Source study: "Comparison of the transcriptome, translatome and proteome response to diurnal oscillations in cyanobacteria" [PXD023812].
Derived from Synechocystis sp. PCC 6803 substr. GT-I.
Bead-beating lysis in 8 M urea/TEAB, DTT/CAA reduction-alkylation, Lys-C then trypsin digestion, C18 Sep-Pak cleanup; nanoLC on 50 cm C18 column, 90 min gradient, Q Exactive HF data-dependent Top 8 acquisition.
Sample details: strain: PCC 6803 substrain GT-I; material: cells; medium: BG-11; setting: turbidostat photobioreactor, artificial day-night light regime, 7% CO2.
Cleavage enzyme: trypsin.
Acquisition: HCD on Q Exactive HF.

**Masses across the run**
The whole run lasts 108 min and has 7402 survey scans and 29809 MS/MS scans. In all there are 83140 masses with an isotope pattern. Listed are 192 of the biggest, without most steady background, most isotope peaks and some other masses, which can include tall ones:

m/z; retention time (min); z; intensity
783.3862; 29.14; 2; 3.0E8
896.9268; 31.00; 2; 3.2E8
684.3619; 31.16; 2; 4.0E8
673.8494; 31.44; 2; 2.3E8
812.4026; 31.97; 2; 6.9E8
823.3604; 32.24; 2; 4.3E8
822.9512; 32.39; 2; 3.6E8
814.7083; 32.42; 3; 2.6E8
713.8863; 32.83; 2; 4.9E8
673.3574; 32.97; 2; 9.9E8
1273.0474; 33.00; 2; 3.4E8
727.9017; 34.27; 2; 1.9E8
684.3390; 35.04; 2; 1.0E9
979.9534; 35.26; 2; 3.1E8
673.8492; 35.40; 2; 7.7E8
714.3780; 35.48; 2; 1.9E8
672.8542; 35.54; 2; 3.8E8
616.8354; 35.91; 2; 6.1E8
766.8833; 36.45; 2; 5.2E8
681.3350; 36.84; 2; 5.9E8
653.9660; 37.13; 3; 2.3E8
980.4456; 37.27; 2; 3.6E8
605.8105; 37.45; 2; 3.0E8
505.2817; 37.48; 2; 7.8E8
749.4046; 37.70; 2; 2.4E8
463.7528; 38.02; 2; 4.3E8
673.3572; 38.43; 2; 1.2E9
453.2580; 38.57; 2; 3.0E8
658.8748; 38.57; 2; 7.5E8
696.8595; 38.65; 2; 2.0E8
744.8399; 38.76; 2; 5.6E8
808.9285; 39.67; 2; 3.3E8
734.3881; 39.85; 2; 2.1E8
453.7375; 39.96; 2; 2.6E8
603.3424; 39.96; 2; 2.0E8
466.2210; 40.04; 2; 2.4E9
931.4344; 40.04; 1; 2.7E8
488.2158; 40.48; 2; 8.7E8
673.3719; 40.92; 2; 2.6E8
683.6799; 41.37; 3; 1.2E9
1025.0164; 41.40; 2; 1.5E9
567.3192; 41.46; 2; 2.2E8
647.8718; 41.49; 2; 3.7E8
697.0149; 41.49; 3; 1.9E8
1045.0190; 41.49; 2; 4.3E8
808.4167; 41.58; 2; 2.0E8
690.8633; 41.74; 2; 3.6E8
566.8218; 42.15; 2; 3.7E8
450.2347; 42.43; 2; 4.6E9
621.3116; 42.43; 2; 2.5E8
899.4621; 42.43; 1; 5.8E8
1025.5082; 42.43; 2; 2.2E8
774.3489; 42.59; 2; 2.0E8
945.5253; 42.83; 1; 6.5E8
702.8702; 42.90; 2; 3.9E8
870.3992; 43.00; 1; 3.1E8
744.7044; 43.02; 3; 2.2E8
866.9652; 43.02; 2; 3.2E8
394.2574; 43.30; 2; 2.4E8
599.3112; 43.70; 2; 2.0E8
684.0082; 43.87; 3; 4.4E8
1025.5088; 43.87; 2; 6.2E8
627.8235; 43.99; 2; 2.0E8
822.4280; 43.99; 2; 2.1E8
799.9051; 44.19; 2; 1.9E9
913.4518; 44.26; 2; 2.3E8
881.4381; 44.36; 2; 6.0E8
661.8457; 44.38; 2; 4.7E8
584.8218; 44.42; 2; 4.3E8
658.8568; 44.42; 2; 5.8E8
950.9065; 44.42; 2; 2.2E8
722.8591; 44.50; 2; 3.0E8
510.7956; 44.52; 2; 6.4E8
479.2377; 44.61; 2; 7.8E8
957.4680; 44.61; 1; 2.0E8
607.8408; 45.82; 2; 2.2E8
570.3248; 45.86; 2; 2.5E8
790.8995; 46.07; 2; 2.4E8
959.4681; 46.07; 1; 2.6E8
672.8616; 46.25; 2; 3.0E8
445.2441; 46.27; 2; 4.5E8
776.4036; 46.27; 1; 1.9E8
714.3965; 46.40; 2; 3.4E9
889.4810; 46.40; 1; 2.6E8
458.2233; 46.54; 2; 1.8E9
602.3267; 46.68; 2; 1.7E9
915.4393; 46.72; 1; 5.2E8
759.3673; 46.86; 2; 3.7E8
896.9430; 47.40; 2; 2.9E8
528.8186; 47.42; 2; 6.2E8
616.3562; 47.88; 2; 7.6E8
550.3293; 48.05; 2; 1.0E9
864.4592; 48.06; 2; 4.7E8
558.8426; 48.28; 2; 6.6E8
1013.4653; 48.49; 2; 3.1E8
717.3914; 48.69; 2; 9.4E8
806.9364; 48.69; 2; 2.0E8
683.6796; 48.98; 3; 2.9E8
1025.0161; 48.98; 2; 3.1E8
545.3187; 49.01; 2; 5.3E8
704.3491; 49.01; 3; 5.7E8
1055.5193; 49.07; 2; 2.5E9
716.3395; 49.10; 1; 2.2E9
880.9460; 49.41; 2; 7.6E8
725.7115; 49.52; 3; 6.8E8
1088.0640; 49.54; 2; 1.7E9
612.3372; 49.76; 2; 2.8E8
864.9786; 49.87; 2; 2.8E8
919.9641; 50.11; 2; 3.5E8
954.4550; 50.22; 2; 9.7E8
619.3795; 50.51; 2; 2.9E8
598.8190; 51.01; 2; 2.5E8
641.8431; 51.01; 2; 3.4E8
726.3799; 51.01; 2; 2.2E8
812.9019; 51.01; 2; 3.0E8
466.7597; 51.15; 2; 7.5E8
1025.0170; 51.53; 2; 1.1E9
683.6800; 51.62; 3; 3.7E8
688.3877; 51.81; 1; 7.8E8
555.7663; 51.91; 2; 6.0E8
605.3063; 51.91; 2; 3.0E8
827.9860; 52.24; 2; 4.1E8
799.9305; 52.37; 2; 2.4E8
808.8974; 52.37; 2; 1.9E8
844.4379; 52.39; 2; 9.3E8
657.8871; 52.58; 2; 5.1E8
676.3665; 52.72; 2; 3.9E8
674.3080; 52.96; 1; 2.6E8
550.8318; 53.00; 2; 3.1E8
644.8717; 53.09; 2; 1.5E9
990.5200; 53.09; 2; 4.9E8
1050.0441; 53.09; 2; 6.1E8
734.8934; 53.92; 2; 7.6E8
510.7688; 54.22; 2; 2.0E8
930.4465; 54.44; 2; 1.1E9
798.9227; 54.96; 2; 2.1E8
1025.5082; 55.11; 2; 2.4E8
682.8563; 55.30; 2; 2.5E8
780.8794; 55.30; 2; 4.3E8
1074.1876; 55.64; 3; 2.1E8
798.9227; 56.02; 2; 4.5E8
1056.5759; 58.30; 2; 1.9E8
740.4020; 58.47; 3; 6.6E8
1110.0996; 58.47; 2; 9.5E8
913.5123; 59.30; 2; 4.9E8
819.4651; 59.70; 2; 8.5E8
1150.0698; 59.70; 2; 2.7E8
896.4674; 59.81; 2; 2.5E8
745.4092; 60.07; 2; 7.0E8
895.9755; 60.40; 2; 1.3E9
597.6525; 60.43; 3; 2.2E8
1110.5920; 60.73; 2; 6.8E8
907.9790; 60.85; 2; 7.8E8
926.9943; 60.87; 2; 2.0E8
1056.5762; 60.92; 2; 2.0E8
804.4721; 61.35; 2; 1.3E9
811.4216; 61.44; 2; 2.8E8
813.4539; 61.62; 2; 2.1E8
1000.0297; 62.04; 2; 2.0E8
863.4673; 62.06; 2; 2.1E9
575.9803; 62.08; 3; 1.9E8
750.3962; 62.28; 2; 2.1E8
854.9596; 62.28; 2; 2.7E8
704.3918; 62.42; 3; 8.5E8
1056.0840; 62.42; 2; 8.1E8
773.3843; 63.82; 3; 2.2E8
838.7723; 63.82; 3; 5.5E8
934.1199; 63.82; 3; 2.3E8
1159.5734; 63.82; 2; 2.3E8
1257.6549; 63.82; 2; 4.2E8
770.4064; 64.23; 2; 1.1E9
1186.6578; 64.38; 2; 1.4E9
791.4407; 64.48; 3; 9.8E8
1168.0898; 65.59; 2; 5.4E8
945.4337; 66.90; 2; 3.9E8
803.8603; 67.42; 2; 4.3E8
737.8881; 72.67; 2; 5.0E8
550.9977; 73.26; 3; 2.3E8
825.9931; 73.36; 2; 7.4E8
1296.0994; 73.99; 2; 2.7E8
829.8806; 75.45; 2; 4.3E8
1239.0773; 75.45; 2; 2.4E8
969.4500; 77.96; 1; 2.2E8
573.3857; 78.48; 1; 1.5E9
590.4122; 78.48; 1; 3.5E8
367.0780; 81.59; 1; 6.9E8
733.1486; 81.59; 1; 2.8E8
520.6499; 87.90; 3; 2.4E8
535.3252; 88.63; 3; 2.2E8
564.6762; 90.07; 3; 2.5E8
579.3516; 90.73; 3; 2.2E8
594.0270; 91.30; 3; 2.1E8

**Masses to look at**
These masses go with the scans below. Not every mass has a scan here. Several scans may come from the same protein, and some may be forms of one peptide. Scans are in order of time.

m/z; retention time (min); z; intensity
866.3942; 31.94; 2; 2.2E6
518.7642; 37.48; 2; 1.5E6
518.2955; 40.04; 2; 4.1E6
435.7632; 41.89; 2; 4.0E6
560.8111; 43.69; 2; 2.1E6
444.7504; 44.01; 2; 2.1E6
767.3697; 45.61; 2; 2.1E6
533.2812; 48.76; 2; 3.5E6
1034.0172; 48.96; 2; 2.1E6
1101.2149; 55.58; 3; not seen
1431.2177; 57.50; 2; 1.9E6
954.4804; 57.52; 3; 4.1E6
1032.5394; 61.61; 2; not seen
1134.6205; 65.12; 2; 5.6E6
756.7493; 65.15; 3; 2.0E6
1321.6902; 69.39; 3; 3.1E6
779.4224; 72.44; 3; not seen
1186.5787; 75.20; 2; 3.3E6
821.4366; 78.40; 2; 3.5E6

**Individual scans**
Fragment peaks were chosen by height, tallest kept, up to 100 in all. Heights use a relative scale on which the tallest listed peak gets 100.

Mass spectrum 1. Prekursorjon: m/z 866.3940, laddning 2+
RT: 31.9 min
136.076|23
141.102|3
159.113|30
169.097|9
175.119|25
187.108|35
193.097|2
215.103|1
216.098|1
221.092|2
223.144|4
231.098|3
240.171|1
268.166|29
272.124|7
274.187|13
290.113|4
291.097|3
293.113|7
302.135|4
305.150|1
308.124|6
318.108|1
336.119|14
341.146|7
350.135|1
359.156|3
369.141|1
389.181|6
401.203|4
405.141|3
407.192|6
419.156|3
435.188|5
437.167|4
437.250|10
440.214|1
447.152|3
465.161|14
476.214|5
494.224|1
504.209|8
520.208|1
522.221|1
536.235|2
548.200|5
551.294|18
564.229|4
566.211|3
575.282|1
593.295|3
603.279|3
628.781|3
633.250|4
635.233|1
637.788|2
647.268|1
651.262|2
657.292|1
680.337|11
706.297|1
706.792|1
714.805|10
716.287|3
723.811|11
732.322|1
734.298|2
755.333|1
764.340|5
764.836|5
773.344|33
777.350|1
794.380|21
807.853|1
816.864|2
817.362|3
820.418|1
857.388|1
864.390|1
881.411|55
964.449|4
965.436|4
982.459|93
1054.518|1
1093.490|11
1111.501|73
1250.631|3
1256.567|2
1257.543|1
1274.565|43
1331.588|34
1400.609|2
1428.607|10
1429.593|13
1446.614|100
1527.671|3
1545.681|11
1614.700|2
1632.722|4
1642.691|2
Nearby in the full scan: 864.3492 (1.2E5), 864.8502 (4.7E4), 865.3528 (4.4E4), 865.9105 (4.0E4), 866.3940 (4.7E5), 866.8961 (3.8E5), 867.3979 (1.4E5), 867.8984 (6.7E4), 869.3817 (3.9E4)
Peak identities:
175.12  y1
274.19  y2
437.25  y3
551.29  y4
680.34  y5
794.38  y6
881.41  y7
982.46  y8
1111.50  y9
1274.57  y10
637.79  y10++
1331.59  y11
1446.61  y12
723.81  y12++
1545.68  y13
773.34  y13++
1632.72  y14
816.86  y14++
187.11  b2
401.20  b4
777.35  y6-NH3
864.39  y7-NH3
964.45  y8-H2O
965.44  y8-NH3
1093.49  y9-H2O
1257.54  y10-NH3
628.78  y10-H2O++
657.29  y11-H2O++
1428.61  y12-H2O
1429.59  y12-NH3
714.81  y12-H2O++
1527.67  y13-H2O
764.34  y13-H2O++
764.84  y13-NH3++
1614.70  y14-H2O
807.85  y14-H2O++
169.10  b2-H2O
268.17  b3-H2O
440.21  b5-H2O
603.28  b6-H2O
732.32  b7-H2O
159.11  a2
857.39  prec-H2O++
193.10  GY-CO internal
215.10  VN(deam) internal
221.09  GY internal
231.10  ET internal
272.12  VN(deam)G internal
293.11  YE internal
302.14  SVN(deam) internal
336.12  N(deam)GY internal
350.14  GYE internal
359.16  SVN(deam)G internal
435.19  VN(deam)GY internal
465.16  N(deam)GYE internal
136.08  immonium Y
817.36  y14++ isotope
Potential peptides:
- VSVN(deam)GYETSNENYVR	near certain, 99%
From: Slr0869 protein (slr0869, P73765)

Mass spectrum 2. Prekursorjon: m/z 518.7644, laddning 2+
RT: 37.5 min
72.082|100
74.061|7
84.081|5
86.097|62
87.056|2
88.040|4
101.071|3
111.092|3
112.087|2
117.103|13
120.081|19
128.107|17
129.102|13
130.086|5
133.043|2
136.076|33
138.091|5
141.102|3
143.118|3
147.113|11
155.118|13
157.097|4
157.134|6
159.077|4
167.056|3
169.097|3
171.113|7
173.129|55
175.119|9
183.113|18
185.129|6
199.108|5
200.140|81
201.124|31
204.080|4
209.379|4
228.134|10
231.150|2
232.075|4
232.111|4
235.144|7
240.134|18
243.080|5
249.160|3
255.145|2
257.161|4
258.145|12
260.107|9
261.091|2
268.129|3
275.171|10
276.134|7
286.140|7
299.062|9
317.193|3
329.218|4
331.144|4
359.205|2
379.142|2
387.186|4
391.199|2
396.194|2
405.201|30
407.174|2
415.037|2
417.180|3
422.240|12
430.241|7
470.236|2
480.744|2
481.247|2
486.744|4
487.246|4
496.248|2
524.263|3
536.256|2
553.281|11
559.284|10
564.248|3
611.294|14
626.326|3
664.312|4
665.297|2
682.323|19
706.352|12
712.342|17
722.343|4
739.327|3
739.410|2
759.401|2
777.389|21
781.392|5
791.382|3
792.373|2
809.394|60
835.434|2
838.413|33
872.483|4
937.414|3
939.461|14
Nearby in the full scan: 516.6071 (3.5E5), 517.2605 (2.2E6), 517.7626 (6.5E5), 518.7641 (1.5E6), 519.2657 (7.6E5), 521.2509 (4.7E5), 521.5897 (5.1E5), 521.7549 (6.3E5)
Peak identities:
175.12  y1
524.26  y3
611.29  y4
712.34  y5
809.39  y6
405.20  y6++
228.13  b2
791.38  y6-H2O
792.37  y6-NH3
396.19  y6-H2O++
87.06  a1
200.14  a2
268.13  PTS-H2O internal
286.14  PTS internal
74.06  immonium T
86.10  immonium L/I
112.09  immonium R-NH3
136.08  immonium Y
Potential peptides:
- NLPTSYWR	near certain, 98%
From: Sll0443 protein (sll0443, P74685)

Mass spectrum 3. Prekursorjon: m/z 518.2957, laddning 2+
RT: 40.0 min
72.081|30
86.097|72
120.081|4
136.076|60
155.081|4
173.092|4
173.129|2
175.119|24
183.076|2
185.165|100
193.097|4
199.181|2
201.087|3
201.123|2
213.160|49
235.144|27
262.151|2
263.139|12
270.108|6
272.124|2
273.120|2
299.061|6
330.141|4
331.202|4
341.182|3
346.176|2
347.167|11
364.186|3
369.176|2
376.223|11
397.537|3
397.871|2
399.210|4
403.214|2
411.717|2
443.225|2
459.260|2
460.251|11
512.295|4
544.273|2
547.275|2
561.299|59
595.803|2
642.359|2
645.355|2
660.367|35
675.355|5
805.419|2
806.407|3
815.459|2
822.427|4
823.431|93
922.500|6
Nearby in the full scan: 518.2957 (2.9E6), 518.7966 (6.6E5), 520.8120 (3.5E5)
Peak identities:
175.12  y1
347.17  y3
460.25  y4
561.30  y5
660.37  y6
823.43  y7
922.50  y8
213.16  b2
376.22  b3
273.12  y2-NH3
330.14  y3-NH3
443.23  y4-NH3
544.27  y5-NH3
642.36  y6-H2O
805.42  y7-H2O
806.41  y7-NH3
403.21  y7-H2O++
185.17  a2
173.13  VT-CO internal
201.12  VT internal
235.14  VY-CO internal
263.14  VY internal
346.18  YVT-H2O internal
364.19  YVT internal
72.08  immonium V
86.10  immonium L/I
136.08  immonium Y
Potential peptides:
- LVYVTLGDR	near certain, 99%
From: Sll0443 protein (sll0443, P74685)

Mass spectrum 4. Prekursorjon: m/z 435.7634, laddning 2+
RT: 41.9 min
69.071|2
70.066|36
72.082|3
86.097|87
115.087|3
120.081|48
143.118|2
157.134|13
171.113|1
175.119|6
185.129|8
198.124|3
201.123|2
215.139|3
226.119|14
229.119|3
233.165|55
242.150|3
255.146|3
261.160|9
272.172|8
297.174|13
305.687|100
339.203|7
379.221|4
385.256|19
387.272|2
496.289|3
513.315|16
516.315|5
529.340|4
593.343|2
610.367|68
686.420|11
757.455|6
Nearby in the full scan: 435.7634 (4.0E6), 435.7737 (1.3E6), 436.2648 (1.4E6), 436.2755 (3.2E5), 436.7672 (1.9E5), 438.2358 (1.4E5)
Peak identities:
175.12  y1
272.17  y2
385.26  y3
513.32  y4
610.37  y5
305.69  y5++
379.22  y6++
261.16  b2
255.15  y2-NH3
496.29  y4-NH3
593.34  y5-NH3
297.17  y5-NH3++
233.17  a2
198.12  PQ-CO internal
226.12  PQ internal
339.20  PQL internal
70.07  immonium P
86.10  immonium L/I
120.08  immonium F
Potential peptides:
- LFPQLPR	near certain, 99%
From: General secretion pathway protein E (gspE, Q55799)
Probably mixed in: IAGLEVLR, charge 2, m/z 435.77; its peaks: b2 185.13, b3 242.15, y3 387.27, y4 516.32, y6 686.42, y7 757.46

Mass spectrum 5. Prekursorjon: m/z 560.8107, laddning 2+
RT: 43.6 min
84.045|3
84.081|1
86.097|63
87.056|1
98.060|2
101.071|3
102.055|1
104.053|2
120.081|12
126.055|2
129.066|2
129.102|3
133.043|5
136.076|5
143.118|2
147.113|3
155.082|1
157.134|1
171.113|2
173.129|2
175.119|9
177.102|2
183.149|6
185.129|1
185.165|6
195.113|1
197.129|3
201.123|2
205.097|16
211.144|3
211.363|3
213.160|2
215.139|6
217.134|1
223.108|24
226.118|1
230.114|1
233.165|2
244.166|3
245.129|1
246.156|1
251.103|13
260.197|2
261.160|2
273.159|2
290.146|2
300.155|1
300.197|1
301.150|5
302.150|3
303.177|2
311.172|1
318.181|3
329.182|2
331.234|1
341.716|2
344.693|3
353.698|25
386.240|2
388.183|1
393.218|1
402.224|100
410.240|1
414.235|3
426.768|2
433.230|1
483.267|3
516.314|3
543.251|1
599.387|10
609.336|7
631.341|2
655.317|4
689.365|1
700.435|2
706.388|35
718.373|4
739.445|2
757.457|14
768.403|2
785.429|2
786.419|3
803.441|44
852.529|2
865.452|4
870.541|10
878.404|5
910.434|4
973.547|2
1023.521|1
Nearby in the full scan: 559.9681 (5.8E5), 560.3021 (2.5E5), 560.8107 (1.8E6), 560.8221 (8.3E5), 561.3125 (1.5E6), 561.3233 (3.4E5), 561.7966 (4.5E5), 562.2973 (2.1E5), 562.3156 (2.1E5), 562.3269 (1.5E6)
Peak identities:
175.12  y1
609.34  y5
706.39  y6
353.70  y6++
803.44  y7
402.22  y7++
973.55  y9
205.10  b2
318.18  b3
689.37  y6-NH3
344.69  y6-H2O++
785.43  y7-H2O
786.42  y7-NH3
393.22  y7-H2O++
177.10  a2
143.12  GL-CO internal
155.08  PG internal
171.11  GL internal
183.15  LP-CO internal
195.11  PP internal
197.13  TI-H2O internal
211.14  LP internal
215.14  TI internal
86.10  immonium L/I
120.08  immonium F
136.08  immonium Y
Potential peptides:
- FGLPPGTIYR	near certain, 99%
From: General secretion pathway protein E (gspE, Q55799)

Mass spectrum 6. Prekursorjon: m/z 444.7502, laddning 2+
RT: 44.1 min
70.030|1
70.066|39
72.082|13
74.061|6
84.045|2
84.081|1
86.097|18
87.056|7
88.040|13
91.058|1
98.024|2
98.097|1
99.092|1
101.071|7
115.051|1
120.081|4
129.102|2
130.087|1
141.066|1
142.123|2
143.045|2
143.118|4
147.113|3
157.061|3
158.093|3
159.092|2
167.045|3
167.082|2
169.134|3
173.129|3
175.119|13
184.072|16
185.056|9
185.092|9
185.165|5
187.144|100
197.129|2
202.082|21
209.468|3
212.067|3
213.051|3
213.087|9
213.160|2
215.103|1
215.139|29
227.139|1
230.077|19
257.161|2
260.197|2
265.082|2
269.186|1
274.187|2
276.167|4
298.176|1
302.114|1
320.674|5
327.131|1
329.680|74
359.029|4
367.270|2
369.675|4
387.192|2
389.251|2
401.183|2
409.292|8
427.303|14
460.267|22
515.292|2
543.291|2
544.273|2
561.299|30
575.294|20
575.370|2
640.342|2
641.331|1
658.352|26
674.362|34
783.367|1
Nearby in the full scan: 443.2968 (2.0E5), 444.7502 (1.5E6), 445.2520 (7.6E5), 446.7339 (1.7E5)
Peak identities:
175.12  y1
274.19  y2
460.27  y3
575.29  y4
674.36  y5
215.14  b2
158.09  y1-NH3
257.16  y2-NH3
197.13  b2-H2O
74.06  a1
187.14  a2
401.18  VDW internal
72.08  immonium V
86.10  immonium L/I
88.04  immonium D
159.09  immonium W
Potential peptides:
- TLVDWVR	near certain, 99%
From: Slr1177 protein (slr1177, P74704)

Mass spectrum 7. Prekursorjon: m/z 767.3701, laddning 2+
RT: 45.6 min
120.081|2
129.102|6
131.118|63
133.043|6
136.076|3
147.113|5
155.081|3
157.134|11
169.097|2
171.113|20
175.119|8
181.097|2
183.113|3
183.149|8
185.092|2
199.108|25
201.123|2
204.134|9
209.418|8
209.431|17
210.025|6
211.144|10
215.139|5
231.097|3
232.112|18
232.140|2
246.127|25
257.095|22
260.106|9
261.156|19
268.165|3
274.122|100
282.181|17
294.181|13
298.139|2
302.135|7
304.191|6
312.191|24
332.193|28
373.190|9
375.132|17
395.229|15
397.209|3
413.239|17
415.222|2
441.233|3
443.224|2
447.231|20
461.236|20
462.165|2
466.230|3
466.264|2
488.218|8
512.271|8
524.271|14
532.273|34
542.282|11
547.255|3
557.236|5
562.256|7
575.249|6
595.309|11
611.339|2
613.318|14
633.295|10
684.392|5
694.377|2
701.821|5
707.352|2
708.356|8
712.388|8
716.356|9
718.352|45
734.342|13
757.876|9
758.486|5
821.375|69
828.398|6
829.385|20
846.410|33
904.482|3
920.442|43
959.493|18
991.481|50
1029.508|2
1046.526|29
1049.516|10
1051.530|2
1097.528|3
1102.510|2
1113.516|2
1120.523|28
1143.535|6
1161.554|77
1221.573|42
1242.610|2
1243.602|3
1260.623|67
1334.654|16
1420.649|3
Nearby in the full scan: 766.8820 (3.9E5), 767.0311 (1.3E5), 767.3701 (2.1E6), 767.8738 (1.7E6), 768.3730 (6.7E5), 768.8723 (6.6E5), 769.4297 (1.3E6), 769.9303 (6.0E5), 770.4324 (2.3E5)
Peak identities:
147.11  y1
204.13  y2
261.16  y3
332.19  y4
461.24  y5
532.27  y6
718.35  y7
846.41  y8
959.49  y9
1046.53  y10
1161.55  y11
1260.62  y12
1420.65  y13
274.12  b2
373.19  b3
488.22  b4
575.25  b5
129.10  y1-H2O
443.22  y5-H2O
828.40  y8-H2O
829.39  y8-NH3
1029.51  y10-NH3
1143.54  y11-H2O
1242.61  y12-H2O
1243.60  y12-NH3
701.82  y13-H2O++
557.24  b5-H2O
246.13  a2
547.26  a5
183.11  SL-H2O internal
201.12  SL internal
232.11  C(cam)V-CO internal
260.11  C(cam)V internal
302.14  VDS internal
375.13  C(cam)VD internal
415.22  VDSL internal
462.17  C(cam)VDS internal
133.04  immonium C(cam)
Potential peptides:
- LC(cam)VDSLQWAEAGGK	near certain, 99%
From: Sll0096 protein (sll0096, Q55883)

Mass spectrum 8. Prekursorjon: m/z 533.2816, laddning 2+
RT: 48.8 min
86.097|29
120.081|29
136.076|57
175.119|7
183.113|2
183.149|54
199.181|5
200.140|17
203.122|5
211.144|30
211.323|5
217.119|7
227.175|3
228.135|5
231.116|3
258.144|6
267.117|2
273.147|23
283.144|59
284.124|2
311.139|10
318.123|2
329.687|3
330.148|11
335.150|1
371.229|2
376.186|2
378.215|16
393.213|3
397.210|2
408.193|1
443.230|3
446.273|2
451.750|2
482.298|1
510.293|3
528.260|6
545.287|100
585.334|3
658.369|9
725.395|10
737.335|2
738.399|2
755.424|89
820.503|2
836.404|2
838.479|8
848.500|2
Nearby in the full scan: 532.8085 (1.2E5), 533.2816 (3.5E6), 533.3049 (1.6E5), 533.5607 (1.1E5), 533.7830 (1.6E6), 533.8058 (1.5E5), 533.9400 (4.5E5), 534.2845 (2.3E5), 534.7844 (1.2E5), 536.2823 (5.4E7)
Peak identities:
175.12  y1
335.15  y2
545.29  y4
273.15  y4++
658.37  y5
329.69  y5++
755.42  y6
378.22  y6++
451.75  y7++
311.14  b2
408.19  b3
318.12  y2-NH3
528.26  y4-NH3
738.40  y6-NH3
283.14  a2
183.15  PL-CO internal
211.14  PL internal
86.10  immonium L/I
120.08  immonium F
136.08  immonium Y
Potential peptides:
- YFPLPIC(cam)R	near certain, 99%
From: General secretion pathway protein E (gspE, Q55799)

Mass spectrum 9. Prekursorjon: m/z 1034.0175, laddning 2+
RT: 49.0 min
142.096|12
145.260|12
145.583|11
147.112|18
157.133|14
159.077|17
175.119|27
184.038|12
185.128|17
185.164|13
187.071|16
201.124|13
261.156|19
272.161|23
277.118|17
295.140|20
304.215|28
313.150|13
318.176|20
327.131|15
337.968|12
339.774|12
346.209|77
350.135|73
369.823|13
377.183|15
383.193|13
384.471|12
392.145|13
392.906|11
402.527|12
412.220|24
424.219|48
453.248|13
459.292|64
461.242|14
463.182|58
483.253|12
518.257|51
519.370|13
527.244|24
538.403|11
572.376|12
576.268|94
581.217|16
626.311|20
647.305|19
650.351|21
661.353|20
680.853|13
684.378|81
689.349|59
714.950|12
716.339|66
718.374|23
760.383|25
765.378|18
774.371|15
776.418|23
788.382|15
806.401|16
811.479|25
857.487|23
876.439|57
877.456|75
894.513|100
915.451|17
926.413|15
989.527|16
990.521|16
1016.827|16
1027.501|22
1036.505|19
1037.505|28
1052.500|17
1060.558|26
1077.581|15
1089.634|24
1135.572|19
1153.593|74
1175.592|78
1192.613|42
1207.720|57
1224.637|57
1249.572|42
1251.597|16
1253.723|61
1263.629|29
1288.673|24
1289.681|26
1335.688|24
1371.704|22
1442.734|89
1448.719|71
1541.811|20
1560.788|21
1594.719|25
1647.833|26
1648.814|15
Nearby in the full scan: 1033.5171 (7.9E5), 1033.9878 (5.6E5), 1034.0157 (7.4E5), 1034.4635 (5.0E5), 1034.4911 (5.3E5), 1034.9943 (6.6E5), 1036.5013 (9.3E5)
Peak identities:
147.11  y1
776.42  y7
877.46  y8
1077.58  y10
1192.61  y11
1263.63  y12
1448.72  y14
159.08  b2
377.18  b4
1060.56  y10-NH3
1175.59  y11-NH3
716.34  y14-NH3++
Potential peptides:
- ASAFELGQADTVTLDNSSLK	very likely, 90%
From: Sll0443 protein (sll0443, P74685)

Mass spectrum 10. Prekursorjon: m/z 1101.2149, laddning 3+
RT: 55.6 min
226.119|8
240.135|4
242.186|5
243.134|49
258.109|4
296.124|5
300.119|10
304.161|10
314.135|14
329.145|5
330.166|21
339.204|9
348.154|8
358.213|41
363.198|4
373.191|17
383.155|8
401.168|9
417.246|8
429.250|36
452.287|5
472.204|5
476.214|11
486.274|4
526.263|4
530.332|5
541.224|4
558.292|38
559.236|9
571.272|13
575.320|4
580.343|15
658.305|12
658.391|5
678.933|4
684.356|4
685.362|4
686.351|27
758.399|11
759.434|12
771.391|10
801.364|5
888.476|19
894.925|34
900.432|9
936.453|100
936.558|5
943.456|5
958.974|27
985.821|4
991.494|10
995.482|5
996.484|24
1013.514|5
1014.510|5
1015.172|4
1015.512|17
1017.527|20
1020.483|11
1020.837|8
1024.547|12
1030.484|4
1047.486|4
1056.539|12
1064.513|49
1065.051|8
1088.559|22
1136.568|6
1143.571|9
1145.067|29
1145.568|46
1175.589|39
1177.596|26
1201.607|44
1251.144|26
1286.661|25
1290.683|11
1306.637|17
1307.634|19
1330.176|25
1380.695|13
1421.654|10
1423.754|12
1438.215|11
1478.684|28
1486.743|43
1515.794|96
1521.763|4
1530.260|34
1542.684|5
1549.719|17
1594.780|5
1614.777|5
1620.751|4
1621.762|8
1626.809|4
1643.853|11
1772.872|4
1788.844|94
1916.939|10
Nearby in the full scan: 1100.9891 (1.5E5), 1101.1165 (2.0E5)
Peak identities:
304.16  y2
417.25  y3
530.33  y4
658.39  y5
759.43  y6
888.48  y7
1017.53  y8
1088.56  y9
1175.59  y10
1306.64  y11
1421.65  y12
1478.68  y13
1549.72  y14
1620.75  y15
1788.84  y17
894.93  y17++
1916.94  y18
958.97  y18++
1015.51  y19++
1065.05  y20++
1145.07  y21++
1201.61  y22++
1251.14  y23++
1286.66  y24++
1330.18  y25++
1380.70  y26++
1438.22  y27++
1486.74  y28++
991.49  y28+++
1530.26  y29++
1594.78  y30++
243.13  b2
330.17  b3
801.36  b8
900.43  b9
1013.51  b10
1056.54  y20-NH3++
240.14  PAA internal
242.19  LK internal
296.12  ESP-H2O internal
300.12  SPD internal
314.14  ESP internal
373.19  VIC(cam) internal
401.17  SPDT internal
472.20  PDTSA internal
486.27  IC(cam)VL internal
571.27  PDTSAV internal
1014.51  b10 isotope
1145.57  y21++ isotope
1307.63  y11 isotope
1621.76  y15 isotope
Potential peptides:
- IESPDTSAVIC(cam)VLKPAAAGDMSAEETQLLER	near certain, 99%
From: Slr0869 protein (slr0869, P73765)

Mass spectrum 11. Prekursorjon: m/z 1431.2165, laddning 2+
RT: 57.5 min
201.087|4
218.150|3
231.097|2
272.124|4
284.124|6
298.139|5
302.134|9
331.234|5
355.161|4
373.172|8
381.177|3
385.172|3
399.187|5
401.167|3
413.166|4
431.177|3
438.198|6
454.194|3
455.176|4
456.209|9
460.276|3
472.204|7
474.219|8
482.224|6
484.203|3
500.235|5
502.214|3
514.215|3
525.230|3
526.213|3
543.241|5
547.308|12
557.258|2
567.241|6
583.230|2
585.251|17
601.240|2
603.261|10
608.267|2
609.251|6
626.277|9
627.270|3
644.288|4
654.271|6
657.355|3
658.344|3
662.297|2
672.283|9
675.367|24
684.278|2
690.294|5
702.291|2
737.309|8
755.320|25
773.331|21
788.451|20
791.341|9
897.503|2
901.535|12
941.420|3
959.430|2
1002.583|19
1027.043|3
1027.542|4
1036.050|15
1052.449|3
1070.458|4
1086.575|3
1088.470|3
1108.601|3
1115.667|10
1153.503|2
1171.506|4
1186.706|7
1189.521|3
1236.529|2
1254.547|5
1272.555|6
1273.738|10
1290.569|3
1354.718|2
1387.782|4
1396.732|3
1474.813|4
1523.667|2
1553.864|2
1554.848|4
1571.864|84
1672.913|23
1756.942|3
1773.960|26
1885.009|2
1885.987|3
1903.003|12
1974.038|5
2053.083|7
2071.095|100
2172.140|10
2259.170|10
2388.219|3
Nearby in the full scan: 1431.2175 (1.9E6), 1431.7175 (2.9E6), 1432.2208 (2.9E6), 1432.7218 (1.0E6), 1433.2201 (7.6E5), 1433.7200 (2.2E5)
Peak identities:
218.15  y2
331.23  y3
460.28  y4
547.31  y5
675.37  y6
788.45  y7
901.54  y8
1002.58  y9
1115.67  y10
1186.71  y11
1273.74  y12
1387.78  y13
1474.81  y14
1571.86  y15
1672.91  y16
1773.96  y17
1903.00  y18
1974.04  y19
2071.10  y20
1036.05  y20++
2172.14  y21
1086.58  y21++
2259.17  y22
2388.22  y23
302.13  b3
373.17  b4
474.22  b5
603.26  b6
690.29  b7
791.34  b8
959.43  b10
1088.47  b11
1189.52  b12
1290.57  b13
657.36  y6-H2O
658.34  y6-NH3
1553.86  y15-H2O
1554.85  y15-NH3
1756.94  y17-NH3
1885.99  y18-NH3
2053.08  y20-H2O
1027.04  y20-H2O++
1027.54  y20-NH3++
284.12  b3-H2O
355.16  b4-H2O
456.21  b5-H2O
585.25  b6-H2O
672.28  b7-H2O
773.33  b8-H2O
941.42  b10-H2O
1070.46  b11-H2O
1171.51  b12-H2O
1272.56  b13-H2O
662.30  a7
201.09  AE internal
231.10  TE internal
272.12  AEA internal
298.14  PAE internal
399.19  TPAE internal
431.18  EATE internal
500.24  PAETT internal
Potential peptides:
- TAEATESTPAETTPSNSALTLIQSELAK	near certain, 99%
From: Slr0637 protein (slr0637, Q55715)

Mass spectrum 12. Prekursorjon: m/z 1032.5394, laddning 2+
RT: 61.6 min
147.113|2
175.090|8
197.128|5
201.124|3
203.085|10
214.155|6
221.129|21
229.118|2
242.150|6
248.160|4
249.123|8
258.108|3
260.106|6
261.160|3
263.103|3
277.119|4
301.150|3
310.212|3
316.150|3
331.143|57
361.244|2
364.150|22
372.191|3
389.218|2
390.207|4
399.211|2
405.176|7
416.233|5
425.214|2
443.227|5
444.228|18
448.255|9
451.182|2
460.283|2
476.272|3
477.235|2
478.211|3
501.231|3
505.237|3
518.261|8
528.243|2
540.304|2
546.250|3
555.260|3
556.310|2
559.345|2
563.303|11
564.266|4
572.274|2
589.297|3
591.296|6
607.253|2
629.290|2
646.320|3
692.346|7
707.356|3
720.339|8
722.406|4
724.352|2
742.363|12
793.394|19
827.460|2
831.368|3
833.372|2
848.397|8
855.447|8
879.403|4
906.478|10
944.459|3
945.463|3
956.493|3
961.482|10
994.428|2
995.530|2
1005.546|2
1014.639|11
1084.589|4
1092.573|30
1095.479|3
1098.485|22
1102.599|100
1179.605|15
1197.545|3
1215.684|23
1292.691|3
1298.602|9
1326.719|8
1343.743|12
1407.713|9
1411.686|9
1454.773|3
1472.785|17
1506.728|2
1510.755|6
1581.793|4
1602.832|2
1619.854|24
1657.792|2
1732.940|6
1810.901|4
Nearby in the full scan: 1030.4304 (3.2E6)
Peak identities:
147.11  y1
248.16  y2
361.24  y3
476.27  y4
563.30  y5
692.35  y6
793.39  y7
906.48  y8
1005.55  y9
1102.60  y10
1215.68  y11
1343.74  y12
1472.79  y13
1619.85  y14
1732.94  y15
203.09  b2
331.14  b3
444.23  b4
591.30  b5
720.34  b6
848.40  b7
961.48  b8
1084.59  y10-H2O
1326.72  y12-NH3
1454.77  y13-H2O
1602.83  y14-NH3
831.37  b7-NH3
944.46  b8-NH3
175.09  a2
416.23  a4
197.13  PV internal
201.12  DI-CO internal
214.16  QI-CO internal
229.12  DI internal
242.15  QI internal
249.12  FE-CO internal
258.11  EQ internal
260.11  MQ internal
261.16  IF internal
277.12  FE internal
310.21  LPV internal
316.15  SDI internal
389.22  QIF internal
405.18  FEQ internal
518.26  QIFE internal
540.30  PVITE internal
945.46  b8-NH3 isotope
Potential peptides:
- AMQIFEQLPVITESDITK isolated at M+1	near certain, 99%
From: Slr0869 protein (slr0869, P73765)

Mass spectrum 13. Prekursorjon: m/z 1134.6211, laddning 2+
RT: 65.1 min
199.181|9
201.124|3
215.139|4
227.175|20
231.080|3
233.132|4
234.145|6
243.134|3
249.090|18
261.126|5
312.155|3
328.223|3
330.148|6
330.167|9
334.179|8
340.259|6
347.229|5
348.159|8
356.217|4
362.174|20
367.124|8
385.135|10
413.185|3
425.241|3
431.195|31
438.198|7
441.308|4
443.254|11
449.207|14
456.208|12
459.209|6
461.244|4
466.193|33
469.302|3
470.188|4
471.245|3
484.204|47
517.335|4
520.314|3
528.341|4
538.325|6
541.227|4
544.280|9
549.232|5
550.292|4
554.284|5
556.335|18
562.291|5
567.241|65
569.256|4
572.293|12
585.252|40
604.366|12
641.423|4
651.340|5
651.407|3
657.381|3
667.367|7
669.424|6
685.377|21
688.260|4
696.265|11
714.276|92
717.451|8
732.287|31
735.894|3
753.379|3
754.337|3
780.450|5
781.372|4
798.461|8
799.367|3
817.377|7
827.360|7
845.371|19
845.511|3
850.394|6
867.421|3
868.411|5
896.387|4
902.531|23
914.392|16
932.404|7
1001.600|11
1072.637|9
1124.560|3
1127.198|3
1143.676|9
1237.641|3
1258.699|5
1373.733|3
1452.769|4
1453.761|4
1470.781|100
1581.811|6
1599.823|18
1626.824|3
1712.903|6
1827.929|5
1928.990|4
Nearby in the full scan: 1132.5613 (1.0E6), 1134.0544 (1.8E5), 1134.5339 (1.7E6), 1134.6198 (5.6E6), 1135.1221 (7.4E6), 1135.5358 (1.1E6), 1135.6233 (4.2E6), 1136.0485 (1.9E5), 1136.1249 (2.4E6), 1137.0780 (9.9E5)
Peak identities:
234.15  y2
347.23  y3
517.34  y5
604.37  y6
717.45  y7
845.51  y8
902.53  y9
1001.60  y10
1072.64  y11
1143.68  y12
1258.70  y13
1373.73  y14
1470.78  y15
735.89  y15++
1599.82  y16
1712.90  y17
1827.93  y18
1928.99  y19
227.18  b2
340.26  b3
441.31  b4
556.34  b5
669.42  b6
798.46  b7
1452.77  y15-H2O
1453.76  y15-NH3
1581.81  y16-H2O
538.33  b5-H2O
651.41  b6-H2O
780.45  b7-H2O
199.18  a2
528.34  a5
641.42  a6
312.16  LTD-H2O internal
328.22  LLT internal
330.17  LTD internal
443.25  LLTD internal
459.21  TDLE internal
470.19  PDDAA internal
569.26  PDDAAV internal
Potential peptides:
- ILLTDLEPDDAAVGQISGLISK	near certain, 99%
From: Sll0443 protein (sll0443, P74685)

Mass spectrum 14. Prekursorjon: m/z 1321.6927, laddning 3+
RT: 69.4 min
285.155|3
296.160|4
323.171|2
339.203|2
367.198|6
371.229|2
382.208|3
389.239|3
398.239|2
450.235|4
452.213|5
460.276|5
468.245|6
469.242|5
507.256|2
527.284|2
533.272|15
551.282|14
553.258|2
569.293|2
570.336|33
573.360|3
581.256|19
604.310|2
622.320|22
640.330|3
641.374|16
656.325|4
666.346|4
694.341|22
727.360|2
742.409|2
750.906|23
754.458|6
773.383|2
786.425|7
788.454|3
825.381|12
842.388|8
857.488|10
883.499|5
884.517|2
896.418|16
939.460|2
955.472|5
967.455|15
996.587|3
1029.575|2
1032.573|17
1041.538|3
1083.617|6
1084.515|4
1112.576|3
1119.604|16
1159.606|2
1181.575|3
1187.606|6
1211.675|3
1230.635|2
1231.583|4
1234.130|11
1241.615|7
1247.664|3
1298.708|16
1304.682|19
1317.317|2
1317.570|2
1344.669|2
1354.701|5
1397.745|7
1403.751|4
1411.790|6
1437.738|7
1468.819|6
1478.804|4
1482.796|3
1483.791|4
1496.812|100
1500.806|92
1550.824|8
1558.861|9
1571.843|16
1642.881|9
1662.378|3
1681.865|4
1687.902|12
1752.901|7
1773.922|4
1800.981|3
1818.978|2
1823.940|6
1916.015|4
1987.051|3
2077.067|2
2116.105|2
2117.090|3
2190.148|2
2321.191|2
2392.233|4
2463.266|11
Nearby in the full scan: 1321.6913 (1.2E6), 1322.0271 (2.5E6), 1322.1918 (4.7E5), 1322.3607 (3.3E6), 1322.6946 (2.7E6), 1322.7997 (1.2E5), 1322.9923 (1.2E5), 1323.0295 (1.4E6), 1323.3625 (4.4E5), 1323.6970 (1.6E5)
Peak identities:
389.24  y3
460.28  y4
573.36  y5
788.45  y7
1032.57  y9
1119.60  y10
1247.66  y11
1304.68  y12
1403.75  y13
1500.81  y14
750.91  y14++
1571.84  y15
786.43  y15++
1642.88  y16
1773.92  y17
1234.13  y23++
1662.38  y31++
296.16  b3
367.20  b4
468.25  b5
569.29  b6
640.33  b7
1187.61  b12
1397.75  b14
1496.81  b15
1818.98  b18
2077.07  b20
2190.15  b21
2321.19  b22
2392.23  b23
2463.27  b24
371.23  y3-H2O
1230.64  y11-NH3
1482.80  y14-H2O
1483.79  y14-NH3
450.24  b5-H2O
551.28  b6-H2O
622.32  b7-H2O
1478.80  b15-H2O
1800.98  b18-H2O
339.20  a4
1159.61  a12
1468.82  a15
285.16  VGQ internal
323.17  PPQ internal
382.21  PVGQ internal
452.21  PPQE internal
469.24  PVGQS internal
581.26  PPQEE internal
694.34  PPQEEL internal
Potential peptides:
- (pyro)-QLAATTAPVVDHPLVPPQEELMAAPVGQSPFSQLAEIK	near certain, 99%
From: Slr0637 protein (slr0637, Q55715)

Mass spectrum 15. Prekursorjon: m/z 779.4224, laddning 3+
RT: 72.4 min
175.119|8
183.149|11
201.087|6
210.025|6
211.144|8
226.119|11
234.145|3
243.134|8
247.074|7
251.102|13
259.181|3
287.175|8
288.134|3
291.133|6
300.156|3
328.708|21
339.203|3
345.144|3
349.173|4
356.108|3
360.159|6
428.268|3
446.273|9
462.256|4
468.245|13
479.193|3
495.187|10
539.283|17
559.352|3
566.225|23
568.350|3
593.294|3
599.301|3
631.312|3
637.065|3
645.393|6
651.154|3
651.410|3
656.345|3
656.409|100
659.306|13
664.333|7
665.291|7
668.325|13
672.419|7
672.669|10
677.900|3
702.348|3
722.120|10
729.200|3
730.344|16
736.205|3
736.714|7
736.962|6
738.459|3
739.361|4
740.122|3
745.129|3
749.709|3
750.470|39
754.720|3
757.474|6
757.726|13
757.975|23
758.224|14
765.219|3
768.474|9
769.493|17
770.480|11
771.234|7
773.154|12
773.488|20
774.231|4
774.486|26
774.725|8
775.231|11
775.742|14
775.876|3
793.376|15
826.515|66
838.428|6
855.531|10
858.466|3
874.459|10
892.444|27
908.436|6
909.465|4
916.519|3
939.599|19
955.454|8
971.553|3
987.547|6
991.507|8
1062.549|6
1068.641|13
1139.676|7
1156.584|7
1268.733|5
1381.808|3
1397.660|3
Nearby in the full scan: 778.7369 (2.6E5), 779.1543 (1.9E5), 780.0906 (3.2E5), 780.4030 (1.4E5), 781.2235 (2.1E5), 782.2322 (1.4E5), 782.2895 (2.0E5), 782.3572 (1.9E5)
Peak identities:
175.12  y1
446.27  y4
559.35  y5
656.41  y6
328.71  y6++
769.49  y7
826.52  y8
939.60  y9
1068.64  y10
1139.68  y11
1381.81  y13
247.07  b2
360.16  b3
659.31  b6
730.34  b7
955.45  b9
1397.66  b13
631.31  a6
702.35  a7
300.16  LEG internal
339.20  PQL internal
468.25  PQLE internal
539.28  PQLEA internal
668.33  PQLEAE internal
Potential peptides:
- MDLEGLAPQLEAEIGIPIVTAR	near certain, 99%
From: Light-independent protochlorophyllide reductase subunit N (chlN, P28372)

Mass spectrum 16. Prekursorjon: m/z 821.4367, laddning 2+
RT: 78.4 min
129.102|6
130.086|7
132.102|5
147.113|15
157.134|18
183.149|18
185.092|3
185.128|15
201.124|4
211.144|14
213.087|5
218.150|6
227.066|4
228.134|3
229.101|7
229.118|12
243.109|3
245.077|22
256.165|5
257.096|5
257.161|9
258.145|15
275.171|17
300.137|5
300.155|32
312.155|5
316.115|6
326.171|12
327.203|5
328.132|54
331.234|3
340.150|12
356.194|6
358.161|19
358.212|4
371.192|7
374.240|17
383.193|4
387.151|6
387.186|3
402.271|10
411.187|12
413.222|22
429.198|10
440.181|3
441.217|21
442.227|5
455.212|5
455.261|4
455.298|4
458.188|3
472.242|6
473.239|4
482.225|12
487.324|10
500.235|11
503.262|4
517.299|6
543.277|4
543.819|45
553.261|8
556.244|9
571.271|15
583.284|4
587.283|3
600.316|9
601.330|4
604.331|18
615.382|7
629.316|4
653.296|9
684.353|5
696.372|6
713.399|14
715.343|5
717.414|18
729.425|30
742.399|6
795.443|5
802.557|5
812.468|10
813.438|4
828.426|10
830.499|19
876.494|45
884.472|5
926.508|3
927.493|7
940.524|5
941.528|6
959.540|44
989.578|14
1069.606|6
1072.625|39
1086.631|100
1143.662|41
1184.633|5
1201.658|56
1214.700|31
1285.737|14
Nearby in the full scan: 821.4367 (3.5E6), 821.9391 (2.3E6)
Peak identities:
147.11  y1
275.17  y2
374.24  y3
487.32  y4
615.38  y5
729.43  y6
876.49  y7
989.58  y8
1086.63  y9
543.82  y9++
1201.66  y10
601.33  y10++
257.10  b2
328.13  b3
441.22  b4
556.24  b5
653.30  b6
129.10  y1-H2O
130.09  y1-NH3
257.16  y2-H2O
258.15  y2-NH3
1069.61  y9-NH3
1184.63  y10-NH3
229.10  a2
300.14  a3
413.22  a4
300.16  AID internal
326.17  IDP internal
356.19  NQL internal
358.21  PLF internal
455.26  NQLV internal
473.24  DPLF internal
503.26  LFNQ internal
600.32  PLFNQ internal
713.40  PLFNQL internal
Potential peptides:
- C(pyrocam)IAIDPLFNQLVQK	likely, 75%
- anything else	long shot, 25%
From: Slr0637 protein (slr0637, Q55715), if the peptide is right

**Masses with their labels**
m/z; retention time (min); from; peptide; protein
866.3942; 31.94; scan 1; VSVN(deam)GYETSNENYVR; Slr0869 protein (P73765)
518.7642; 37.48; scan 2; NLPTSYWR; Sll0443 protein (P74685)
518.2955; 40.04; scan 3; LVYVTLGDR; Sll0443 protein (P74685)
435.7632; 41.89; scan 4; LFPQLPR; gspE
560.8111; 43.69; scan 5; FGLPPGTIYR; gspE
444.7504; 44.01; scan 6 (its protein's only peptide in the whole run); TLVDWVR; Slr1177 protein (P74704) (rests on one peptide)
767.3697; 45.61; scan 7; LC(cam)VDSLQWAEAGGK; Sll0096 protein (Q55883)
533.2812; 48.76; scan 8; YFPLPIC(cam)R; gspE
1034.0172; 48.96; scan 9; ASAFELGQADTVTLDNSSLK; Sll0443 protein (P74685)
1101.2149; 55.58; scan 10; IESPDTSAVIC(cam)VLKPAAAGDMSAEETQLLER; Slr0869 protein (P73765)
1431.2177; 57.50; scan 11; TAEATESTPAETTPSNSALTLIQSELAK; Slr0637 protein (Q55715)
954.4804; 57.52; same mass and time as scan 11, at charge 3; TAEATESTPAETTPSNSALTLIQSELAK; Slr0637 protein (Q55715)
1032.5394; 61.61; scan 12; AMQIFEQLPVITESDITK isolated at M+1; Slr0869 protein (P73765)
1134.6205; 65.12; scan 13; ILLTDLEPDDAAVGQISGLISK; Sll0443 protein (P74685)
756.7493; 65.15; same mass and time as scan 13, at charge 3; ILLTDLEPDDAAVGQISGLISK; Sll0443 protein (P74685)
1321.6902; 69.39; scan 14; (pyro)-QLAATTAPVVDHPLVPPQEELMAAPVGQSPFSQLAEIK; Slr0637 protein (Q55715)
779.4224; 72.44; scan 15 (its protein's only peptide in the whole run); MDLEGLAPQLEAEIGIPIVTAR; chlN (rests on one peptide)
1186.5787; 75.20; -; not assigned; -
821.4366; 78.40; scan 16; C(pyrocam)IAIDPLFNQLVQK (uncertain); Slr0637 protein (Q55715), if the peptide is right

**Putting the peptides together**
- Scans 1, 10 and 12: 3 peptides of Slr0869 protein (slr0869, P73765). These scans cover residues 250-280, 391-405 and 780-797 of its 812 residues.
- Scans 2, 3, 9 and 13: 4 peptides of Sll0443 protein (sll0443, P74685). These scans cover residues 86-93, 179-200, 280-299 and 409-417 of its 469 residues.
- Scans 4, 5 and 8: 3 peptides of General secretion pathway protein E (gspE, Q55799). These scans cover residues 102-109, 537-546 and 635-641 of its 813 residues.
- Scans 11 and 14: 2 peptides of Slr0637 protein (slr0637, Q55715). These scans cover residues 142-179 and 190-217 of its 261 residues. Scan 16 may belong here too.